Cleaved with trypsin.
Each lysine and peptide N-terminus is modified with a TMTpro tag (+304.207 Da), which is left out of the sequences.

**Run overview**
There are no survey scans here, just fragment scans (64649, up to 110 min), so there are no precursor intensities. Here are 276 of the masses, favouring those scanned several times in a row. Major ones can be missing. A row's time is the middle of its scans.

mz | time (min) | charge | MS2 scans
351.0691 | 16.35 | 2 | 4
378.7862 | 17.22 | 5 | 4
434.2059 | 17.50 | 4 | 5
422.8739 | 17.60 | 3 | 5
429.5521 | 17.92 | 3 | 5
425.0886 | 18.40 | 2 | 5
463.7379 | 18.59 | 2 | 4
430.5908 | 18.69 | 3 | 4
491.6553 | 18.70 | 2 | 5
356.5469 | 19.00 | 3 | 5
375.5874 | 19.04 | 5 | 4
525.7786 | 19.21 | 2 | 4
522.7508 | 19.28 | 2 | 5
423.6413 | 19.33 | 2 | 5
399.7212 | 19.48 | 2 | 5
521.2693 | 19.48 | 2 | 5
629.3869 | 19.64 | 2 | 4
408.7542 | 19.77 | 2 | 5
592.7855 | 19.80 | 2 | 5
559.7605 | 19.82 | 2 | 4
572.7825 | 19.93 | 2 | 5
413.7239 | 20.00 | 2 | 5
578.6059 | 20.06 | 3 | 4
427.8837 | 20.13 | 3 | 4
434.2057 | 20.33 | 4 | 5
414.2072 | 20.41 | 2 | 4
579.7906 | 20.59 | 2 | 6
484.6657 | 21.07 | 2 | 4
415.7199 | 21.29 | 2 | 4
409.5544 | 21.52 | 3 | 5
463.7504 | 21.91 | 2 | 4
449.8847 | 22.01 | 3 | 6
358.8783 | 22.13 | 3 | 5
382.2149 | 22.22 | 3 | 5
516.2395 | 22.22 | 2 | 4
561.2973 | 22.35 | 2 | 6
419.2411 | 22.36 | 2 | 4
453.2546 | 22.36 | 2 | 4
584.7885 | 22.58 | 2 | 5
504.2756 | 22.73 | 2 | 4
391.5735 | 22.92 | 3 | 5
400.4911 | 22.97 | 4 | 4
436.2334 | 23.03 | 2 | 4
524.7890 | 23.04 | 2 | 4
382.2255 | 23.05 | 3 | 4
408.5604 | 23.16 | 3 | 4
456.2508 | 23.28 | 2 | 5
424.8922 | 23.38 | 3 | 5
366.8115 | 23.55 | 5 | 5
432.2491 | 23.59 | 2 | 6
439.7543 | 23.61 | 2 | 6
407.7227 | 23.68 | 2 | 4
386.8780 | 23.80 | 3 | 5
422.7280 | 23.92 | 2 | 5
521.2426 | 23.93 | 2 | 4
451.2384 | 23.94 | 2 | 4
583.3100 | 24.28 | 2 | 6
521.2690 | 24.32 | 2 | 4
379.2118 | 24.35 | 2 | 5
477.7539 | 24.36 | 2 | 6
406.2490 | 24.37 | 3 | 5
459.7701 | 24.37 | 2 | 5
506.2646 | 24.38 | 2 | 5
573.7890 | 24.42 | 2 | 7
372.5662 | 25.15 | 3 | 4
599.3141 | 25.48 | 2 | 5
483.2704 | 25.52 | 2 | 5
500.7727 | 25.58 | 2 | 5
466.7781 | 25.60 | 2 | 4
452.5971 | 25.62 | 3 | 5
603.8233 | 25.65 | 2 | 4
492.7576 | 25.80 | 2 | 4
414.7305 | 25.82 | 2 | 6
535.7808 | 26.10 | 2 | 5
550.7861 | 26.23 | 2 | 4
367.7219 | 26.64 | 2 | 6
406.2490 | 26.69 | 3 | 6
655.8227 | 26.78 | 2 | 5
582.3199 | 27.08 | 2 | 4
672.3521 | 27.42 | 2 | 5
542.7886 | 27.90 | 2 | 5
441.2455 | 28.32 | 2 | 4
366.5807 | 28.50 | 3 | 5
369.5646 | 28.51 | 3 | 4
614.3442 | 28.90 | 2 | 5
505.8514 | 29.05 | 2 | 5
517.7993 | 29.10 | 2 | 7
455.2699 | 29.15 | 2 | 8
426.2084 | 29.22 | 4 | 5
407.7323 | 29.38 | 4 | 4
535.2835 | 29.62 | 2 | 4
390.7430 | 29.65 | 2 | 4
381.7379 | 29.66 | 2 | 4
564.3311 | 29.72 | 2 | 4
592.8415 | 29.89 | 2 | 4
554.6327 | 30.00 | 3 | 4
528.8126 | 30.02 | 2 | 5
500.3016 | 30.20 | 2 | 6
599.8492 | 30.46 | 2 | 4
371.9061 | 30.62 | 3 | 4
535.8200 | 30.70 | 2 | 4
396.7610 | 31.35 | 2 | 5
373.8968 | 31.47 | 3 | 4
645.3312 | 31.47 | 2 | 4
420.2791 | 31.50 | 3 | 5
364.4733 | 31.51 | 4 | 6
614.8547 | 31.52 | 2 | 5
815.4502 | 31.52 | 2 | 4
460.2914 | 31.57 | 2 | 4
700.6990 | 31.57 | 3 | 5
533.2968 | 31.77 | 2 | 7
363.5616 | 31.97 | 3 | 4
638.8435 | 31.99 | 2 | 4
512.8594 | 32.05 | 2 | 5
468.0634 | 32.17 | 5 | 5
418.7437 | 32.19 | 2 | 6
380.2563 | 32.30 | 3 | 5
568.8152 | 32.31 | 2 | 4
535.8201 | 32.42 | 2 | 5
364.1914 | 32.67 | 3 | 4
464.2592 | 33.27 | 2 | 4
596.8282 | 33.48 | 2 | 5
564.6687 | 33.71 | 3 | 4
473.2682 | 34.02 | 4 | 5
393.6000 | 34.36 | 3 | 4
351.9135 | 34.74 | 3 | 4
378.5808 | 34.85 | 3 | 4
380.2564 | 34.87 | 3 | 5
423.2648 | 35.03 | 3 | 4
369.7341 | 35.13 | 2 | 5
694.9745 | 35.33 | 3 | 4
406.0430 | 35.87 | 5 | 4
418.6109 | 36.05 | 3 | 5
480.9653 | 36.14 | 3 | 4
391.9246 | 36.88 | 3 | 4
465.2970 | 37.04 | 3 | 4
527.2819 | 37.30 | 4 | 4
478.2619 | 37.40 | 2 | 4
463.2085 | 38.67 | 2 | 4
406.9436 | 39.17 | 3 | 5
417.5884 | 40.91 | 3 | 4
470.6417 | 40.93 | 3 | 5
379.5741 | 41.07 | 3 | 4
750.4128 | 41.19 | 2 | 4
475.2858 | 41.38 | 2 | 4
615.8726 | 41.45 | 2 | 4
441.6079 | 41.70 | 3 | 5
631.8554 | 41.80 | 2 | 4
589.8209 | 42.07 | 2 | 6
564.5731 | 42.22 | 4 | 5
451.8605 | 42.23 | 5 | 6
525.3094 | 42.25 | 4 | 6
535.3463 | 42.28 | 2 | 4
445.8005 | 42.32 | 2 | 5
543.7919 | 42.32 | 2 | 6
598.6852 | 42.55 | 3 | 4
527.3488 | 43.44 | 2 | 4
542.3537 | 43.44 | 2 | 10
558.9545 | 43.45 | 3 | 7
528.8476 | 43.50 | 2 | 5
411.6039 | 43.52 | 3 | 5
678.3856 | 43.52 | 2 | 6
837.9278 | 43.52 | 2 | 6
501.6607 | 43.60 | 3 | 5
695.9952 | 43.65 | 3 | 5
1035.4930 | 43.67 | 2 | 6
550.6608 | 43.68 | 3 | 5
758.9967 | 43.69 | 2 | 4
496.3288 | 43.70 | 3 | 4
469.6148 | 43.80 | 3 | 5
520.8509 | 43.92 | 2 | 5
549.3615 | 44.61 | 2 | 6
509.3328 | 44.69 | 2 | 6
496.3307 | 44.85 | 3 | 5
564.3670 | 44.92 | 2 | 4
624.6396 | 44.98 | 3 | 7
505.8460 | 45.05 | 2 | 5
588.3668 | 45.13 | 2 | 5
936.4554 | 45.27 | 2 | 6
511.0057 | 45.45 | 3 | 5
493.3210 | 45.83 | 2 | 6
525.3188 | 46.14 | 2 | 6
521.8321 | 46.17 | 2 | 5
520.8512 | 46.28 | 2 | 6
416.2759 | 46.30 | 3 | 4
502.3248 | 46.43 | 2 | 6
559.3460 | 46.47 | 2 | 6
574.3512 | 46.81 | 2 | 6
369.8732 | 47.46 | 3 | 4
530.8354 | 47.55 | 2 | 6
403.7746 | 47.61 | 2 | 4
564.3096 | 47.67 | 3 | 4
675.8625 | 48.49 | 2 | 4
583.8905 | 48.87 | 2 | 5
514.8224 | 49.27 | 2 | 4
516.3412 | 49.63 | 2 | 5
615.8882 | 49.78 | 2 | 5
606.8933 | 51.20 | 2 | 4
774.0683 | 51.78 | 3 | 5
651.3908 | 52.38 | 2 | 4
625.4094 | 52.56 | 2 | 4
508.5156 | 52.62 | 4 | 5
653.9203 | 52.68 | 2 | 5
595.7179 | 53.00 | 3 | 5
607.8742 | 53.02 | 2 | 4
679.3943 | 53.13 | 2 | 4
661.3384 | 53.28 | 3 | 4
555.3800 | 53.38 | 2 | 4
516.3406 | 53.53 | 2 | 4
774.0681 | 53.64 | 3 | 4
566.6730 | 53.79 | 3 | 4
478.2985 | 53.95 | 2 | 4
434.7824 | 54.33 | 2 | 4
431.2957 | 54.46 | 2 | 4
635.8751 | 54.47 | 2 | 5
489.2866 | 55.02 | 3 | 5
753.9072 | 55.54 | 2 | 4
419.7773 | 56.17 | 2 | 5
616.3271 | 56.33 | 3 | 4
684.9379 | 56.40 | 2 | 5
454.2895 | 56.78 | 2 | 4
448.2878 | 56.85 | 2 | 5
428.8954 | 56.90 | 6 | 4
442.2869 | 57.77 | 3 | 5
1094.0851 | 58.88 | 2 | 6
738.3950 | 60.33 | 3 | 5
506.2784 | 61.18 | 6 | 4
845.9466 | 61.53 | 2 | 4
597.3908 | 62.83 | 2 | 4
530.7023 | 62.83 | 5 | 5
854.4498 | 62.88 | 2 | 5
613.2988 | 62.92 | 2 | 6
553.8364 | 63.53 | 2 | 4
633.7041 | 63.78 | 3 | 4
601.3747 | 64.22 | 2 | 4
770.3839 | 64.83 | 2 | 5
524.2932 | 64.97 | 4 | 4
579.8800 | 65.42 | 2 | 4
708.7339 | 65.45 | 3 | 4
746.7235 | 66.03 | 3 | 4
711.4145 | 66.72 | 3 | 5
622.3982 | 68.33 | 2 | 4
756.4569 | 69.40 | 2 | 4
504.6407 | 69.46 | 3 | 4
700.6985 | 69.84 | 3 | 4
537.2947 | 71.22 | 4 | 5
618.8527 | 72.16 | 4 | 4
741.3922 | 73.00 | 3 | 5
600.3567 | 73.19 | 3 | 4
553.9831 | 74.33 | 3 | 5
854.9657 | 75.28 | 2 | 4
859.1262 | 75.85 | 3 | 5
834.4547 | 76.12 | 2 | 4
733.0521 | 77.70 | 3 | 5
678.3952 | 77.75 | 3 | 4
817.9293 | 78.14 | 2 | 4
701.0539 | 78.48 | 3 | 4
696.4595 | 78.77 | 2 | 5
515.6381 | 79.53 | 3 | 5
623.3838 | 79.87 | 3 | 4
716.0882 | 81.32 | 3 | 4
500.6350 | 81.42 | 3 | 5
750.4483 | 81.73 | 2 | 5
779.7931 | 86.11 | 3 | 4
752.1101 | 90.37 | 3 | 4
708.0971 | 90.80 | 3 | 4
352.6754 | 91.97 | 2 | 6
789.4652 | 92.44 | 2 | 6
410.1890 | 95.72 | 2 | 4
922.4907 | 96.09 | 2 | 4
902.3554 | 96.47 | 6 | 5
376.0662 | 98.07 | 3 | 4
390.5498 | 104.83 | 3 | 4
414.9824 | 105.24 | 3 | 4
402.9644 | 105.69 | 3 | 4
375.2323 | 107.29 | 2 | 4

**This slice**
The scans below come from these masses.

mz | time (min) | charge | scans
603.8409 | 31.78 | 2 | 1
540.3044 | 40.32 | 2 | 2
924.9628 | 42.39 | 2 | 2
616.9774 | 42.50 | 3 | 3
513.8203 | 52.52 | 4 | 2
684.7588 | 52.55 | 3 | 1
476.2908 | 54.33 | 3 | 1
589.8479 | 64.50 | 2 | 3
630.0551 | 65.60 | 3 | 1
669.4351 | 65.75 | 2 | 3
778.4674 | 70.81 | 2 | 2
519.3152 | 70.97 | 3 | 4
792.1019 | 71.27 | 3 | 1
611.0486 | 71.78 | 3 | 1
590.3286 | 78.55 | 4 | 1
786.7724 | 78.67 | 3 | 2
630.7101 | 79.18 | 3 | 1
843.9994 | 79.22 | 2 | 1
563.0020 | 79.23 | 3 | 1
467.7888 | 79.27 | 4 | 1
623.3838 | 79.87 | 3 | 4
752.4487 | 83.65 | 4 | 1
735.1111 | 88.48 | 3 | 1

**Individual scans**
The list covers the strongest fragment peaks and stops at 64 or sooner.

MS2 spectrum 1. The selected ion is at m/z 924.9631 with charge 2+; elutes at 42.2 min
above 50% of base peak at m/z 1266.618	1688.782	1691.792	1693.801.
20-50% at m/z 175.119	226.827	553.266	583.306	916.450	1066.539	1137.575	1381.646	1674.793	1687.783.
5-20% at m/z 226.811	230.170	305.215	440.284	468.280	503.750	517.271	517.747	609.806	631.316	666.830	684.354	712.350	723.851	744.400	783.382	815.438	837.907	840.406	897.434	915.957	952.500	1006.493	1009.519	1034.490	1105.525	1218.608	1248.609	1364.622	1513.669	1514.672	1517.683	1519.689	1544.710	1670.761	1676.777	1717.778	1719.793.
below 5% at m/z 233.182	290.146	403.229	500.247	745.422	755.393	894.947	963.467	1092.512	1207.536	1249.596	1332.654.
Best match: YDEAGGHAINNIDR (0.99)
Peak assignments: 175.119 (y1), 290.146 (y2), 305.215 (whole tag), 403.229 (y3), 440.284 (a1), 468.280 (b1), 500.247 (y4-NH3), 517.271 (y4), 517.747 (b7^2+), 553.266 (b8^2+), 583.306 (b2), 609.806 (b9^2+), 631.316 (y5), 666.830 (b10^2+), 684.354 (a3), 712.350 (b3), 723.851 (b11^2+), 744.400 (y6), 755.393 (a4), 783.382 (b4), 815.438 (y7), 837.907 (b13^2+), 840.406 (b5), 897.434 (b6), 915.957 (precursor-H2O^2+), 916.450 (precursor-NH3^2+), 952.500 (y8), 1006.493 (a7), 1009.519 (y9), 1034.490 (b7), 1066.539 (y10), 1105.525 (b8), 1137.575 (y11), 1218.608 (b9), 1248.609 (y12-H2O), 1249.596 (y12-NH3), 1266.618 (y12), 1332.654 (b10), 1364.622 (y13-NH3), 1381.646 (y13), 1674.793 (b13)

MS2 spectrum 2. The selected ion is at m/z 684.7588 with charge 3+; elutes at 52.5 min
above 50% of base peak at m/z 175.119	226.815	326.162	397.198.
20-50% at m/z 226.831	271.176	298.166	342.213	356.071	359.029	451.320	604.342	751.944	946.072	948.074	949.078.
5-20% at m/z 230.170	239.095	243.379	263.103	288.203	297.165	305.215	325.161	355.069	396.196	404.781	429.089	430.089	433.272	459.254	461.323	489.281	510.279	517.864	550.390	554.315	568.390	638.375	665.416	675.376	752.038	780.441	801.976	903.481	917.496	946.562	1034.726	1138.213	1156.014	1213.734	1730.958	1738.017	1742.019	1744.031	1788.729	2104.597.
Best match: KALLTHDDVK (0.99)
Peak assignments: 305.215 (whole tag), 404.781 (b2^2+), 451.320 (y1), 459.254 (y5^2+), 461.323 (b3^2+), 517.864 (b4^2+), 550.390 (y2), 568.390 (b5^2+), 665.416 (y3), 751.944 (b8^2+), 780.441 (y4), 917.496 (y5), 1034.726 (b4)

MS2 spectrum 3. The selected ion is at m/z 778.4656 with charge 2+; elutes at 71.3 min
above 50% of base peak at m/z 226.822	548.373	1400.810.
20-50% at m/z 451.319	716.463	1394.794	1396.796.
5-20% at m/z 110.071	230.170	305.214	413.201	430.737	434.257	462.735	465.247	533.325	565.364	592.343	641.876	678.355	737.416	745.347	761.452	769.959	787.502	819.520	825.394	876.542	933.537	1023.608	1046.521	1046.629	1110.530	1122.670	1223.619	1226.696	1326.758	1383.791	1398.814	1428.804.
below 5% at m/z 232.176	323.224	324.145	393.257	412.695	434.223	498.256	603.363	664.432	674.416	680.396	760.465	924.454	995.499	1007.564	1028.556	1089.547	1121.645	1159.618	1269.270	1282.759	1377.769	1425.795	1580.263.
Best match: EVFGPVLHVVR (0.99)
Peak assignments: 110.071 (H immonium), 305.214 (whole tag), 434.257 (b1), 533.325 (b2), 592.343 (b8^2+), 641.876 (b9^2+), 680.396 (b3), 737.416 (b4), 769.959 (precursor-NH3^2+), 819.520 (y7), 876.542 (y8), 933.537 (b6), 1023.608 (y9), 1046.629 (b7), 1122.670 (y10), 1282.759 (b9)

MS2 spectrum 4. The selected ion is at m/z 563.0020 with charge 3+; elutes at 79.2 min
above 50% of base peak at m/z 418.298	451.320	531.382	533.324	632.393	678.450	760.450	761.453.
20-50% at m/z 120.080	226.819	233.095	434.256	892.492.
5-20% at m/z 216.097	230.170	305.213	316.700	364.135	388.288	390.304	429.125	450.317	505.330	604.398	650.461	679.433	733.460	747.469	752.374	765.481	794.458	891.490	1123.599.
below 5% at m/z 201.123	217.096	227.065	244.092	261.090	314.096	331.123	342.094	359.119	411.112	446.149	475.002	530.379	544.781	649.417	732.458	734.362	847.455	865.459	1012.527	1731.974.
Best match: LLFSQDDIK (0.99)
Peak assignments: 120.080 (F immonium), 216.097 (internal SQ), 244.092 (internal QD), 305.213 (whole tag), 331.123 (internal SQD), 359.119 (internal QDD), 390.304 (a1), 418.298 (b1), 446.149 (internal SQDD), 451.320 (y1), 531.382 (b2), 650.461 (a3), 678.450 (b3), 679.433 (y3), 747.469 (b4-H2O), 765.481 (b4), 794.458 (y4), 1123.599 (b7)

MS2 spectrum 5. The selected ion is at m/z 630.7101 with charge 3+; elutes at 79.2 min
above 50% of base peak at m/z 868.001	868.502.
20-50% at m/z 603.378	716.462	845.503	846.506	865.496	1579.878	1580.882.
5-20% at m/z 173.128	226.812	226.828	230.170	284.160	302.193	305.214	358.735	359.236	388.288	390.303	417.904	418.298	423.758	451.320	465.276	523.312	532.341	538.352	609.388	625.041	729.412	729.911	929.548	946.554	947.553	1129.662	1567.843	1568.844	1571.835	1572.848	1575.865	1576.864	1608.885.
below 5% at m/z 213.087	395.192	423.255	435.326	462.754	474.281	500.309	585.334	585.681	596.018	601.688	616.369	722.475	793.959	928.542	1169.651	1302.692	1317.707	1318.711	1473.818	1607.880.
Best match: unknown

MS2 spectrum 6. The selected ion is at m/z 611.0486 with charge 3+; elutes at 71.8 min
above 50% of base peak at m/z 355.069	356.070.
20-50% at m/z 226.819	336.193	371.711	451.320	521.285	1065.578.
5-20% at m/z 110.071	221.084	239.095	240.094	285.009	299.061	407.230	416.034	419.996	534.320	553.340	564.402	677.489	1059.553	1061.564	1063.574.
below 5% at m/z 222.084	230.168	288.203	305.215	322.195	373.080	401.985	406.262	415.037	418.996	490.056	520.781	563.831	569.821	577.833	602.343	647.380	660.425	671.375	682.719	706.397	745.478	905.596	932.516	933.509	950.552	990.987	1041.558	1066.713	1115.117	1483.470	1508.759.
Best match: TQHAALDILIK (0.99)
Peak assignments: 110.071 (H immonium), 305.215 (whole tag), 336.193 (b3^2+), 371.711 (b4^2+), 406.262 (b1), 407.230 (b5^2+), 451.320 (y1), 521.285 (b7^2+), 534.320 (b2), 564.402 (y2), 577.833 (b8^2+), 671.375 (b3), 677.489 (y3), 905.596 (y5), 1041.558 (b7)

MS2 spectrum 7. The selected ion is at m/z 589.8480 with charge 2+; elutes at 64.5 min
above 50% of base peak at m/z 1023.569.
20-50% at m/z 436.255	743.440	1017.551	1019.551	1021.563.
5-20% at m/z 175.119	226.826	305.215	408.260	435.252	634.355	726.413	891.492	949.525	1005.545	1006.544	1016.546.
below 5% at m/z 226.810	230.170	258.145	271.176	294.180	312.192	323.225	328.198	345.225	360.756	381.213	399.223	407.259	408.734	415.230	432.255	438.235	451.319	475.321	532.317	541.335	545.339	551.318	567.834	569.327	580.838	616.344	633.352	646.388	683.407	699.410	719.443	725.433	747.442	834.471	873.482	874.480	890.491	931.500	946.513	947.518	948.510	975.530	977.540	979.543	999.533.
Best match: MPTISGLR (0.99)
Peak assignments: 175.119 (y1), 258.145 (internal ISG), 271.176 (y2-NH3), 294.180 (internal PTI-H2O), 305.215 (whole tag), 312.192 (internal PTI), 328.198 (y3-NH3), 345.225 (y3), 399.223 (internal PTIS), 408.260 (a1), 415.230 (y4-NH3), 432.255 (y4), 436.255 (b1), 545.339 (y5), 569.327 (internal PTISGL), 580.838 (precursor-H2O^2+), 616.344 (b3-H2O), 634.355 (b3), 646.388 (y6), 719.443 (a4), 725.433 (y7-H2O), 726.413 (y7-NH3), 743.440 (y7), 747.442 (b4), 834.471 (b5), 873.482 (b6-H2O), 891.492 (b6)

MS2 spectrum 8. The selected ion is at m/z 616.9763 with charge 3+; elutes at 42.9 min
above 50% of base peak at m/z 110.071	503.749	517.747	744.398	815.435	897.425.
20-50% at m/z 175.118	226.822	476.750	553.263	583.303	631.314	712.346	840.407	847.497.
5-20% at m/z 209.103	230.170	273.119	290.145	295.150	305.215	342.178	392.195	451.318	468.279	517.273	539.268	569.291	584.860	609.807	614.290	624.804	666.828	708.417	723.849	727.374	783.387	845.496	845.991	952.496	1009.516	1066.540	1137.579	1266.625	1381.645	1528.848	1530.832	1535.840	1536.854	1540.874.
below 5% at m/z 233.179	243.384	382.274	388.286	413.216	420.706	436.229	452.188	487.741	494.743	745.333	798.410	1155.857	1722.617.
Same neutral mass as scan 1, in a different charge state. Shared peaks include scan 1's y6, y7, y8, y9, y10, y11, y12 and y13.
Best match: YDEAGGHAINNIDR (0.99)
Peak assignments: 110.071 (H immonium), 175.118 (y1), 209.103 (internal HA), 273.119 (y2-NH3), 290.145 (y2), 305.215 (whole tag), 342.178 (internal INN), 413.216 (internal AINN), 436.229 (internal HAIN), 468.279 (b1), 476.750 (y8^2+), 517.273 (y4), 517.747 (b7^2+), 553.263 (b8^2+), 569.291 (y11^2+), 583.303 (b2), 609.807 (b9^2+), 614.290 (y5-NH3), 624.804 (y12-H2O^2+), 631.314 (y5), 666.828 (b10^2+), 712.346 (b3), 723.849 (b11^2+), 727.374 (y6-NH3), 744.398 (y6), 783.387 (b4), 798.410 (y7-NH3), 815.435 (y7), 840.407 (b5), 897.425 (b6), 952.496 (y8), 1009.516 (y9), 1066.540 (y10), 1137.579 (y11), 1266.625 (y12), 1381.645 (y13)

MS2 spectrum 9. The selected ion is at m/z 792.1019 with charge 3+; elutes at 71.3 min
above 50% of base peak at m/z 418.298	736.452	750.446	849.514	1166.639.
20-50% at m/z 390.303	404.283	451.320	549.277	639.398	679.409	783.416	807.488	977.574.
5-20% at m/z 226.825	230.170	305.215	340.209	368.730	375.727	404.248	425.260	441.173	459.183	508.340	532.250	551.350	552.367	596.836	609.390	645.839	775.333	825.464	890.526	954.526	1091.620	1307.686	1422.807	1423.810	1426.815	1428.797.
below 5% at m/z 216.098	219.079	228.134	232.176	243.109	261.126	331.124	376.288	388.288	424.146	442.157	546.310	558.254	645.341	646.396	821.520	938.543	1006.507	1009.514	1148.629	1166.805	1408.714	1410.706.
Best match: VFQAVQNTDLM(+15.99)APSTK (0.99)
Peak assignments: 216.098 (internal NT), 219.079 (internal M(+15.99)A), 228.134 (internal VQ), 243.109 (internal QN), 261.126 (internal LM(+15.99)), 305.215 (whole tag), 331.124 (internal NTD), 368.730 (y4^2+), 376.288 (a1), 404.248 (y5^2+), 404.283 (b1), 451.320 (y1), 459.183 (internal QNTD), 551.350 (b2), 552.367 (y2), 639.398 (y3), 679.409 (b3), 736.452 (y4), 750.446 (b4), 807.488 (y5), 821.520 (a5), 849.514 (b5), 890.526 (y6-CH4SO), 954.526 (y6), 977.574 (b6), 1091.620 (b7), 1307.686 (b9)

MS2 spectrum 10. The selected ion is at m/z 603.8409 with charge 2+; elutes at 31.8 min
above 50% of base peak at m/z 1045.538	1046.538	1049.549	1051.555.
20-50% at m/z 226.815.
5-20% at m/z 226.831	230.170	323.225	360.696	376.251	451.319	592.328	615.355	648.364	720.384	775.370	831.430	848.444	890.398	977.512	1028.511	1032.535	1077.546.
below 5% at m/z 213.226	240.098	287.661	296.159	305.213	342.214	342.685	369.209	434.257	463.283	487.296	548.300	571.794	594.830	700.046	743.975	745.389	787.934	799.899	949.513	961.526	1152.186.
Best match: ASQ(+0.98)QQLAR (0.90)
Peak assignments: 305.213 (whole tag), 342.214 (y3-NH3), 376.251 (b1), 463.283 (b2), 487.296 (y4), 592.328 (b3), 594.830 (precursor-H2O^2+), 615.355 (y5), 720.384 (b4), 831.430 (y7), 848.444 (b5), 961.526 (b6)

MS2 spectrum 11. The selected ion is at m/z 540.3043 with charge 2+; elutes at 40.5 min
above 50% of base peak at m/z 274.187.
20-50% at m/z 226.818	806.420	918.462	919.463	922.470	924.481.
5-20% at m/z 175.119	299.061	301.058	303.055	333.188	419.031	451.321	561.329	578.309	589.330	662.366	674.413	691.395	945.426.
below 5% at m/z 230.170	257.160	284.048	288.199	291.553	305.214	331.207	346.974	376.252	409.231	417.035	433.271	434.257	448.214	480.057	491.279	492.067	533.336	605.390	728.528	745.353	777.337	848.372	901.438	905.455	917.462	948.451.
Best match: GESLDVR (0.55)
Peak assignments: 175.119 (y1), 257.160 (y2-NH3), 274.187 (y2), 305.214 (whole tag), 491.279 (b2), 578.309 (b3), 589.330 (y5), 691.395 (b4), 806.420 (b5)

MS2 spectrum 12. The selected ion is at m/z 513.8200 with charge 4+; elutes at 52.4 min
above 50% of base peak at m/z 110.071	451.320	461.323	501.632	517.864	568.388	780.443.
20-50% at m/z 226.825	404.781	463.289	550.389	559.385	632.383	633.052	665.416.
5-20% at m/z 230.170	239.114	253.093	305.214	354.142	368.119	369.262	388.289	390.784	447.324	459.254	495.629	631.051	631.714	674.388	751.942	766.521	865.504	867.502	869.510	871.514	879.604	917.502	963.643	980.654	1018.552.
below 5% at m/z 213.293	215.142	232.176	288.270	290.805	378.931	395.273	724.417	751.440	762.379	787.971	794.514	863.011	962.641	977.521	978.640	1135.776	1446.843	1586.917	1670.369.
The same neutral mass as scan 2, at another charge and at about the same time. Shared peaks include that scan's b5^2+, b8^2+, y1, y2, y3, y4, y5 and y5^2+.
Best match: KALLTHDDVK (0.99)
Peak assignments: 110.071 (H immonium), 239.114 (internal TH), 253.093 (internal HD), 305.214 (whole tag), 354.142 (internal THD), 368.119 (internal HDD), 369.262 (b1^2+), 404.781 (b2^2+), 451.320 (y1), 459.254 (y5^2+), 461.323 (b3^2+), 463.289 (b7^3+), 501.632 (b8^3+), 517.864 (b4^2+), 550.389 (y2), 559.385 (b5-H2O^2+), 568.388 (b5^2+), 665.416 (y3), 751.942 (b8^2+), 780.443 (y4), 917.502 (y5), 1018.552 (y6), 1135.776 (b5)

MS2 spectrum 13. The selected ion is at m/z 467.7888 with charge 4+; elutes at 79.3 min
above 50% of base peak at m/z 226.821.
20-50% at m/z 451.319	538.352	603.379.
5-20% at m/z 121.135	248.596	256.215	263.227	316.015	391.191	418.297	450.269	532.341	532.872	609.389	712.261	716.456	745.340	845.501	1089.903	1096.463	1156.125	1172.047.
Best match: INALETVTIASK (0.99)
Peak assignments: 418.297 (b1), 451.319 (y1), 532.341 (b2), 538.352 (y2), 603.379 (b3), 609.389 (y3), 716.456 (b4), 845.501 (b5)

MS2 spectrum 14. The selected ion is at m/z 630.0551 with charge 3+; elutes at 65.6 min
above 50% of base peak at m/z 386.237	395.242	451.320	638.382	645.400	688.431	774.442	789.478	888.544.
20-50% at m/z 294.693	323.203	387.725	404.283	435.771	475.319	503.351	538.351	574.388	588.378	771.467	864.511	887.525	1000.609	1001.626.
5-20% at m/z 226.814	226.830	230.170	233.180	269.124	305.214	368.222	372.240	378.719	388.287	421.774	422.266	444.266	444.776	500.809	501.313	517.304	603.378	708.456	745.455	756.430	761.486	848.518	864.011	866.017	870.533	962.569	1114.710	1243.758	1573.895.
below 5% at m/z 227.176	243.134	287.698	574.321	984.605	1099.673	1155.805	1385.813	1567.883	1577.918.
Best match: VVANTVLLEGHK (0.99)
Peak assignments: 227.176 (internal LL), 243.134 (internal LE), 294.693 (y2^2+), 305.214 (whole tag), 323.203 (y3^2+), 378.719 (y4-H2O^2+), 387.725 (y4^2+), 404.283 (b1), 444.266 (y5^2+), 451.320 (y1), 500.809 (y6^2+), 503.351 (b2), 574.388 (b3), 588.378 (y2), 645.400 (y3), 688.431 (b4), 756.430 (y4-H2O), 761.486 (a5), 771.467 (b5-H2O), 774.442 (y4), 789.478 (b5), 870.533 (b6-H2O), 887.525 (y5), 888.544 (b6), 984.605 (b7-NH3), 1000.609 (y6), 1001.626 (b7), 1099.673 (y7), 1114.710 (b8), 1243.758 (b9), 1385.813 (y10)

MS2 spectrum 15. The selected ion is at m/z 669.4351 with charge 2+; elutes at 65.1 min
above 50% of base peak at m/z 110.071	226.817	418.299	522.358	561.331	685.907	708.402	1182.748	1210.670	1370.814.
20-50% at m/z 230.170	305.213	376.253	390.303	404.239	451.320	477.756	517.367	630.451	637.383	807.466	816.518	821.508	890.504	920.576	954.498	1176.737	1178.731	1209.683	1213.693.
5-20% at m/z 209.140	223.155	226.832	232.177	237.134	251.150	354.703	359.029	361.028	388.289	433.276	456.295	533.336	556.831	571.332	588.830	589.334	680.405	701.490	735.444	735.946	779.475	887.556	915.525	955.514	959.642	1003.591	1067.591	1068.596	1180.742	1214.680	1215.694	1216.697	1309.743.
Best match: LVLADAK (0.85); or IVLADAK (0.10)
The sequence fits with Ile and with Leu.
Peak assignments (best match): 305.213 (whole tag), 390.303 (a1), 418.299 (b1), 451.320 (y1), 517.367 (b2), 522.358 (y2), 630.451 (b3), 637.383 (y3), 701.490 (b4), 816.518 (b5), 821.508 (y5), 887.556 (b6), 920.576 (y6)
Likely interfering peptide: AGQFVM(+15.99)LHVPQGEAKPALR (4+), giving 433.276 (b2), 456.295 (y4), 561.331 (b3), 708.402 (b4), 807.466 (b5), 1067.591 (b7), 1370.814 (y10)

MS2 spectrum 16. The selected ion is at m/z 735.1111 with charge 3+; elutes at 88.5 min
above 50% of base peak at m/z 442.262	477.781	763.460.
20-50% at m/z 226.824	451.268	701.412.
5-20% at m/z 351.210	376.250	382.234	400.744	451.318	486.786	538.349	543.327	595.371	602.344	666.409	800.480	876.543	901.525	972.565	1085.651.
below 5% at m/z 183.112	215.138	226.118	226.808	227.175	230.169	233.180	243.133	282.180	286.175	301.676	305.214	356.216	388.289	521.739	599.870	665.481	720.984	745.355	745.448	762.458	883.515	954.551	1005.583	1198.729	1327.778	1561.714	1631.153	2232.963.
Best match: APEVVTALIEIPAGSK (0.99)
Peak assignments: 215.138 (internal IE-CO), 226.118 (internal PAG), 227.175 (internal LI), 243.133 (internal IE), 282.180 (internal IPA), 286.175 (internal TAL), 305.214 (whole tag), 356.216 (internal LIE), 376.250 (b1), 382.234 (y5^2+), 451.318 (y1), 538.349 (y2), 595.371 (y3), 602.344 (b3), 666.409 (y4), 701.412 (b4), 745.448 (y5-H2O), 763.460 (y5), 800.480 (b5), 876.543 (y6), 883.515 (b6-H2O), 901.525 (b6), 954.551 (b7-H2O), 972.565 (b7), 1005.583 (y7), 1085.651 (b8), 1198.729 (b9), 1327.778 (b10)

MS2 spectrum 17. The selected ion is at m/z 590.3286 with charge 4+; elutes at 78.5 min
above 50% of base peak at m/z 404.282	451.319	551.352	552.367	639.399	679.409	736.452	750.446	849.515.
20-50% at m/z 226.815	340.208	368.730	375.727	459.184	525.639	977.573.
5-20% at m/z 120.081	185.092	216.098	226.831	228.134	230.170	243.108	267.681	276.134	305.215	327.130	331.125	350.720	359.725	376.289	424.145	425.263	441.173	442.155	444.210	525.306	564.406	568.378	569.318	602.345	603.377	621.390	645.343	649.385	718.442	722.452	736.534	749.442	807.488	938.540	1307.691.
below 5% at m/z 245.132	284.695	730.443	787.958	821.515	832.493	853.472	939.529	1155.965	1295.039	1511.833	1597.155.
Compared with scan 9, this peptide measures about 16.00 Da lighter. Shared peaks include scan 9's b6, b9, y1, y2, y3, y4, y4^2+ and y5.
Best match: VFQAVQNTDLMAPSTK (0.99)
Peak assignments: 120.081 (F immonium), 185.092 (internal PS), 216.098 (internal NT), 228.134 (internal VQ), 243.108 (internal QN), 245.132 (internal LM), 267.681 (y2-H2O^2+), 276.134 (internal FQ), 305.215 (whole tag), 331.125 (internal NTD), 359.725 (y4-H2O^2+), 368.730 (y4^2+), 376.289 (a1), 404.282 (b1), 444.210 (internal NTDL), 451.319 (y1), 459.184 (internal QNTD), 551.352 (b2), 552.367 (y2), 621.390 (y3-H2O), 639.399 (y3), 679.409 (b3), 718.442 (y4-H2O), 722.452 (a4), 736.452 (y4), 750.446 (b4), 807.488 (y5), 821.515 (a5), 832.493 (b5-NH3), 849.515 (b5), 977.573 (b6), 1307.691 (b9)

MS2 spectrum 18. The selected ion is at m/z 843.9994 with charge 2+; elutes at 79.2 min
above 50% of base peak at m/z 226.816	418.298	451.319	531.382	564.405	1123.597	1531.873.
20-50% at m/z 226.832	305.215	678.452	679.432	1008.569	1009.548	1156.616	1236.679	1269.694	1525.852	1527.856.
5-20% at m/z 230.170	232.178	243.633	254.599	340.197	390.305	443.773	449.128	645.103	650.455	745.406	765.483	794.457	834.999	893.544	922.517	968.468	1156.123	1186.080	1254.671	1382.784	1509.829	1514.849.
Same neutral mass as scan 4, at another charge and at about the same time. Recurring here: scan 4's b1, b2, b3, b4, b7, y1, y3 and y4.
Best match: LLFSQDDIK (0.99)
Peak assignments: 305.215 (whole tag), 390.305 (a1), 418.298 (b1), 451.319 (y1), 531.382 (b2), 564.405 (y2), 650.455 (a3), 678.452 (b3), 679.432 (y3), 765.483 (b4), 794.457 (y4), 834.999 (precursor-H2O^2+), 893.544 (b5), 922.517 (y5), 1008.569 (b6), 1009.548 (y6), 1123.597 (b7), 1156.616 (y7), 1236.679 (b8), 1269.694 (y8)

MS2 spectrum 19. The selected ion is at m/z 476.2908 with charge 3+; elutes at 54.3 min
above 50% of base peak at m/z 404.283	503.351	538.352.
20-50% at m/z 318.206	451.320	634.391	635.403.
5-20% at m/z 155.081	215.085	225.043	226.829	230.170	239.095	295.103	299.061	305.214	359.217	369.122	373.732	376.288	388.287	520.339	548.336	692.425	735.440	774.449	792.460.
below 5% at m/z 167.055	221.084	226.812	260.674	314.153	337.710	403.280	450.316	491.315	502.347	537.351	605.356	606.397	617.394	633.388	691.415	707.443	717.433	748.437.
Best match: VVMTGPSK (0.99)
Peak assignments: 155.081 (internal GP), 260.674 (y2-H2O^2+), 305.214 (whole tag), 318.206 (y3^2+), 337.710 (y4-H2O^2+), 376.288 (a1), 404.283 (b1), 451.320 (y1), 503.351 (b2), 520.339 (y2-H2O), 538.352 (y2), 606.397 (a3), 617.394 (y3-H2O), 634.391 (b3), 635.403 (y3), 692.425 (y4), 707.443 (a4), 717.433 (b4-H2O), 735.440 (b4), 774.449 (b5-H2O), 792.460 (b5)

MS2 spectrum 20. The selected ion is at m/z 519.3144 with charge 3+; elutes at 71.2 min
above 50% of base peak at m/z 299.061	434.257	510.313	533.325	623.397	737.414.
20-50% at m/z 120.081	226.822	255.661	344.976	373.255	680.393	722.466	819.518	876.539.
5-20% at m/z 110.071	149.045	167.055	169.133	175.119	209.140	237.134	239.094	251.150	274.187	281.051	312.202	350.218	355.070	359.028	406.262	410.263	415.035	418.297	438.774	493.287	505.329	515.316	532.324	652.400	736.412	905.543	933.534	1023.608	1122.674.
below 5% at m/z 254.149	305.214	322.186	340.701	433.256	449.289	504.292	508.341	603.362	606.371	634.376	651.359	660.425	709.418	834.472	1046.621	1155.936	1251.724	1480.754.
The same neutral mass as scan 3, in a different charge state and at about the same time. Shared peaks include that scan's b3, b4, b6, b7, y7, y8, y9 and y10.
Best match: EVFGPVLHVVR (0.99)
Peak assignments: 110.071 (H immonium), 120.081 (F immonium), 175.119 (y1), 209.140 (internal HV-CO), 237.134 (internal HV), 251.150 (internal LH), 254.149 (internal GPV), 255.661 (y4^2+), 274.187 (y2), 305.214 (whole tag), 312.202 (y5^2+), 350.218 (internal VLH), 373.255 (y3), 406.262 (a1), 410.263 (y7^2+), 434.257 (b1), 438.774 (y8^2+), 449.289 (internal VLHV), 493.287 (y4-NH3), 505.329 (a2), 510.313 (y4), 515.316 (b2-H2O), 533.325 (b2), 606.371 (y5-NH3), 623.397 (y5), 652.400 (a3), 680.393 (b3), 709.418 (a4), 722.466 (y6), 737.414 (b4), 819.518 (y7), 834.472 (b5), 876.539 (y8), 905.543 (a6), 933.534 (b6), 1023.608 (y9), 1046.621 (b7), 1122.674 (y10)

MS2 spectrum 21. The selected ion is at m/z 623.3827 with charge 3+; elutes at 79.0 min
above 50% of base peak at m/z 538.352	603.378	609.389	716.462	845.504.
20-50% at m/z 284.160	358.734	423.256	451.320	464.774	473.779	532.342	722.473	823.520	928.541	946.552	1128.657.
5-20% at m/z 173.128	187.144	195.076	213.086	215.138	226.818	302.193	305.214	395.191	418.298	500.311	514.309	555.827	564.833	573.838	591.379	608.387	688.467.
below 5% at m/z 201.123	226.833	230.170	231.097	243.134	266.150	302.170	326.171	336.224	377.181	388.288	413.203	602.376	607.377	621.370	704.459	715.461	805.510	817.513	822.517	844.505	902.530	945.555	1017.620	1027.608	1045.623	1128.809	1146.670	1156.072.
The same neutral mass as scan 13, at another charge and at about the same time. Shared peaks include that scan's b1, b2, b3, b4, b5, y1, y2 and y3.
Best match: INALETVTIASK (0.99)
Peak assignments: 173.128 (internal TV-CO), 187.144 (internal TI-CO), 201.123 (internal TV), 213.086 (internal ET-H2O), 215.138 (internal TI), 231.097 (internal ET), 243.134 (internal LE), 284.160 (internal TVT-H2O), 302.170 (internal TVT), 305.214 (whole tag), 418.298 (b1), 451.320 (y1), 532.342 (b2), 538.352 (y2), 591.379 (y3-H2O), 603.378 (b3), 609.389 (y3), 688.467 (a4), 704.459 (y4-H2O), 716.462 (b4), 722.473 (y4), 805.510 (y5-H2O), 817.513 (a5), 823.520 (y5), 845.504 (b5), 928.541 (b6-H2O), 946.552 (b6), 1017.620 (a7), 1027.608 (b7-H2O), 1045.623 (b7), 1128.657 (b8-H2O), 1146.670 (b8)

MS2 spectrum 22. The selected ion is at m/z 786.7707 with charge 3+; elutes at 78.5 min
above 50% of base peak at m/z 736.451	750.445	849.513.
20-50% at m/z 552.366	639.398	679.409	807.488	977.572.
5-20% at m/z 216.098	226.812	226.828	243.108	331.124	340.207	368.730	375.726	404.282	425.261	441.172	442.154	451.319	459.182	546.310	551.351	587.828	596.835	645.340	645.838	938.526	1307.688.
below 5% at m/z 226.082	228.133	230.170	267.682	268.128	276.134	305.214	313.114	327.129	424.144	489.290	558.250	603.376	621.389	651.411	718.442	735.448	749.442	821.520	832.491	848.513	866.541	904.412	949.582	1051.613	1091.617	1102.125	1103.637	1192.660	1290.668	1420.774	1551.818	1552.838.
Same neutral mass as scan 17, in a different charge state and at about the same time. Shared peaks include scan 17's b6, b9, y1, y2, y3, y4, y4^2+ and y5.
Best match: VFQAVQNTDLMAPSTK (0.99)
Peak assignments: 216.098 (internal NT), 228.133 (internal VQ), 243.108 (internal QN), 267.682 (y2-H2O^2+), 276.134 (internal FQ), 305.214 (whole tag), 313.114 (internal NTD-H2O), 331.124 (internal NTD), 368.730 (y4^2+), 404.282 (b1), 451.319 (y1), 459.182 (internal QNTD), 551.351 (b2), 552.366 (y2), 621.389 (y3-H2O), 639.398 (y3), 651.411 (a3), 679.409 (b3), 718.442 (y4-H2O), 736.451 (y4), 750.445 (b4), 807.488 (y5), 821.520 (a5), 832.491 (b5-NH3), 849.513 (b5), 938.526 (y6), 949.582 (a6), 977.572 (b6), 1051.613 (y7), 1091.617 (b7), 1192.660 (b8), 1290.668 (b9-NH3), 1307.688 (b9), 1420.774 (b10), 1551.818 (b11)

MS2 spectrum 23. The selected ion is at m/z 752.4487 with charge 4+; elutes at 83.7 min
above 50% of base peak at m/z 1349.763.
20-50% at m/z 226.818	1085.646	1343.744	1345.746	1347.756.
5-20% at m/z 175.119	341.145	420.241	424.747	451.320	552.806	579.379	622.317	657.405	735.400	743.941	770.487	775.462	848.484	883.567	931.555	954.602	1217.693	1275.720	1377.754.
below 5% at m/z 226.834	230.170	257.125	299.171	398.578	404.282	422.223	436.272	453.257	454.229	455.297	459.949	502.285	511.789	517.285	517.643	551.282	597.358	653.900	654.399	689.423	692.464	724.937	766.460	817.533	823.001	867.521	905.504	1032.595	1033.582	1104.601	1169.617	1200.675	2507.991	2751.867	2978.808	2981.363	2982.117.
Best match: AVNDGKLAATIAQLPDQIGAK (0.90)
Peak assignments: 451.320 (y1), 579.379 (y3), 597.358 (b6^2+), 653.900 (b7^2+), 654.399 (b7^2+ 13C), 689.423 (b8^2+), 692.464 (y4), 724.937 (b9^2+), 766.460 (b10-H2O^2+), 775.462 (b10^2+), 823.001 (b11-H2O^2+), 867.521 (b12^2+), 931.555 (b13^2+), 1032.595 (y7)

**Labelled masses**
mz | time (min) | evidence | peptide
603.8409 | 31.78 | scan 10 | ASQ(+0.98)QQLAR
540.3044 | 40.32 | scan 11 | GESLDVR (uncertain)
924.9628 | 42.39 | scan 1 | YDEAGGHAINNIDR
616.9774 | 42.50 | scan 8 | YDEAGGHAINNIDR
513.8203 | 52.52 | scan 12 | KALLTHDDVK
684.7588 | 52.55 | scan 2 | KALLTHDDVK
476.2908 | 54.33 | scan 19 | VVMTGPSK
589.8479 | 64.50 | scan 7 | MPTISGLR
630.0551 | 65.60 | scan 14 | VVANTVLLEGHK
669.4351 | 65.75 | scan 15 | LVLADAK
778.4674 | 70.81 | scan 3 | EVFGPVLHVVR
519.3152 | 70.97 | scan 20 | EVFGPVLHVVR
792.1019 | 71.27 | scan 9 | VFQAVQNTDLM(+15.99)APSTK
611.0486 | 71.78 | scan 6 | TQHAALDILIK
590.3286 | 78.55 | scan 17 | VFQAVQNTDLMAPSTK
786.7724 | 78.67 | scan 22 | VFQAVQNTDLMAPSTK
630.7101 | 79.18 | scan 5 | unlabelled
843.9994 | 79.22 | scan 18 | LLFSQDDIK
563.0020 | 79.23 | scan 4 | LLFSQDDIK
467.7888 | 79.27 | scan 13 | INALETVTIASK
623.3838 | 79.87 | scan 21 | INALETVTIASK
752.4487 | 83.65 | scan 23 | AVNDGKLAATIAQLPDQIGAK
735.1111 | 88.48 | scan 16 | APEVVTALIEIPAGSK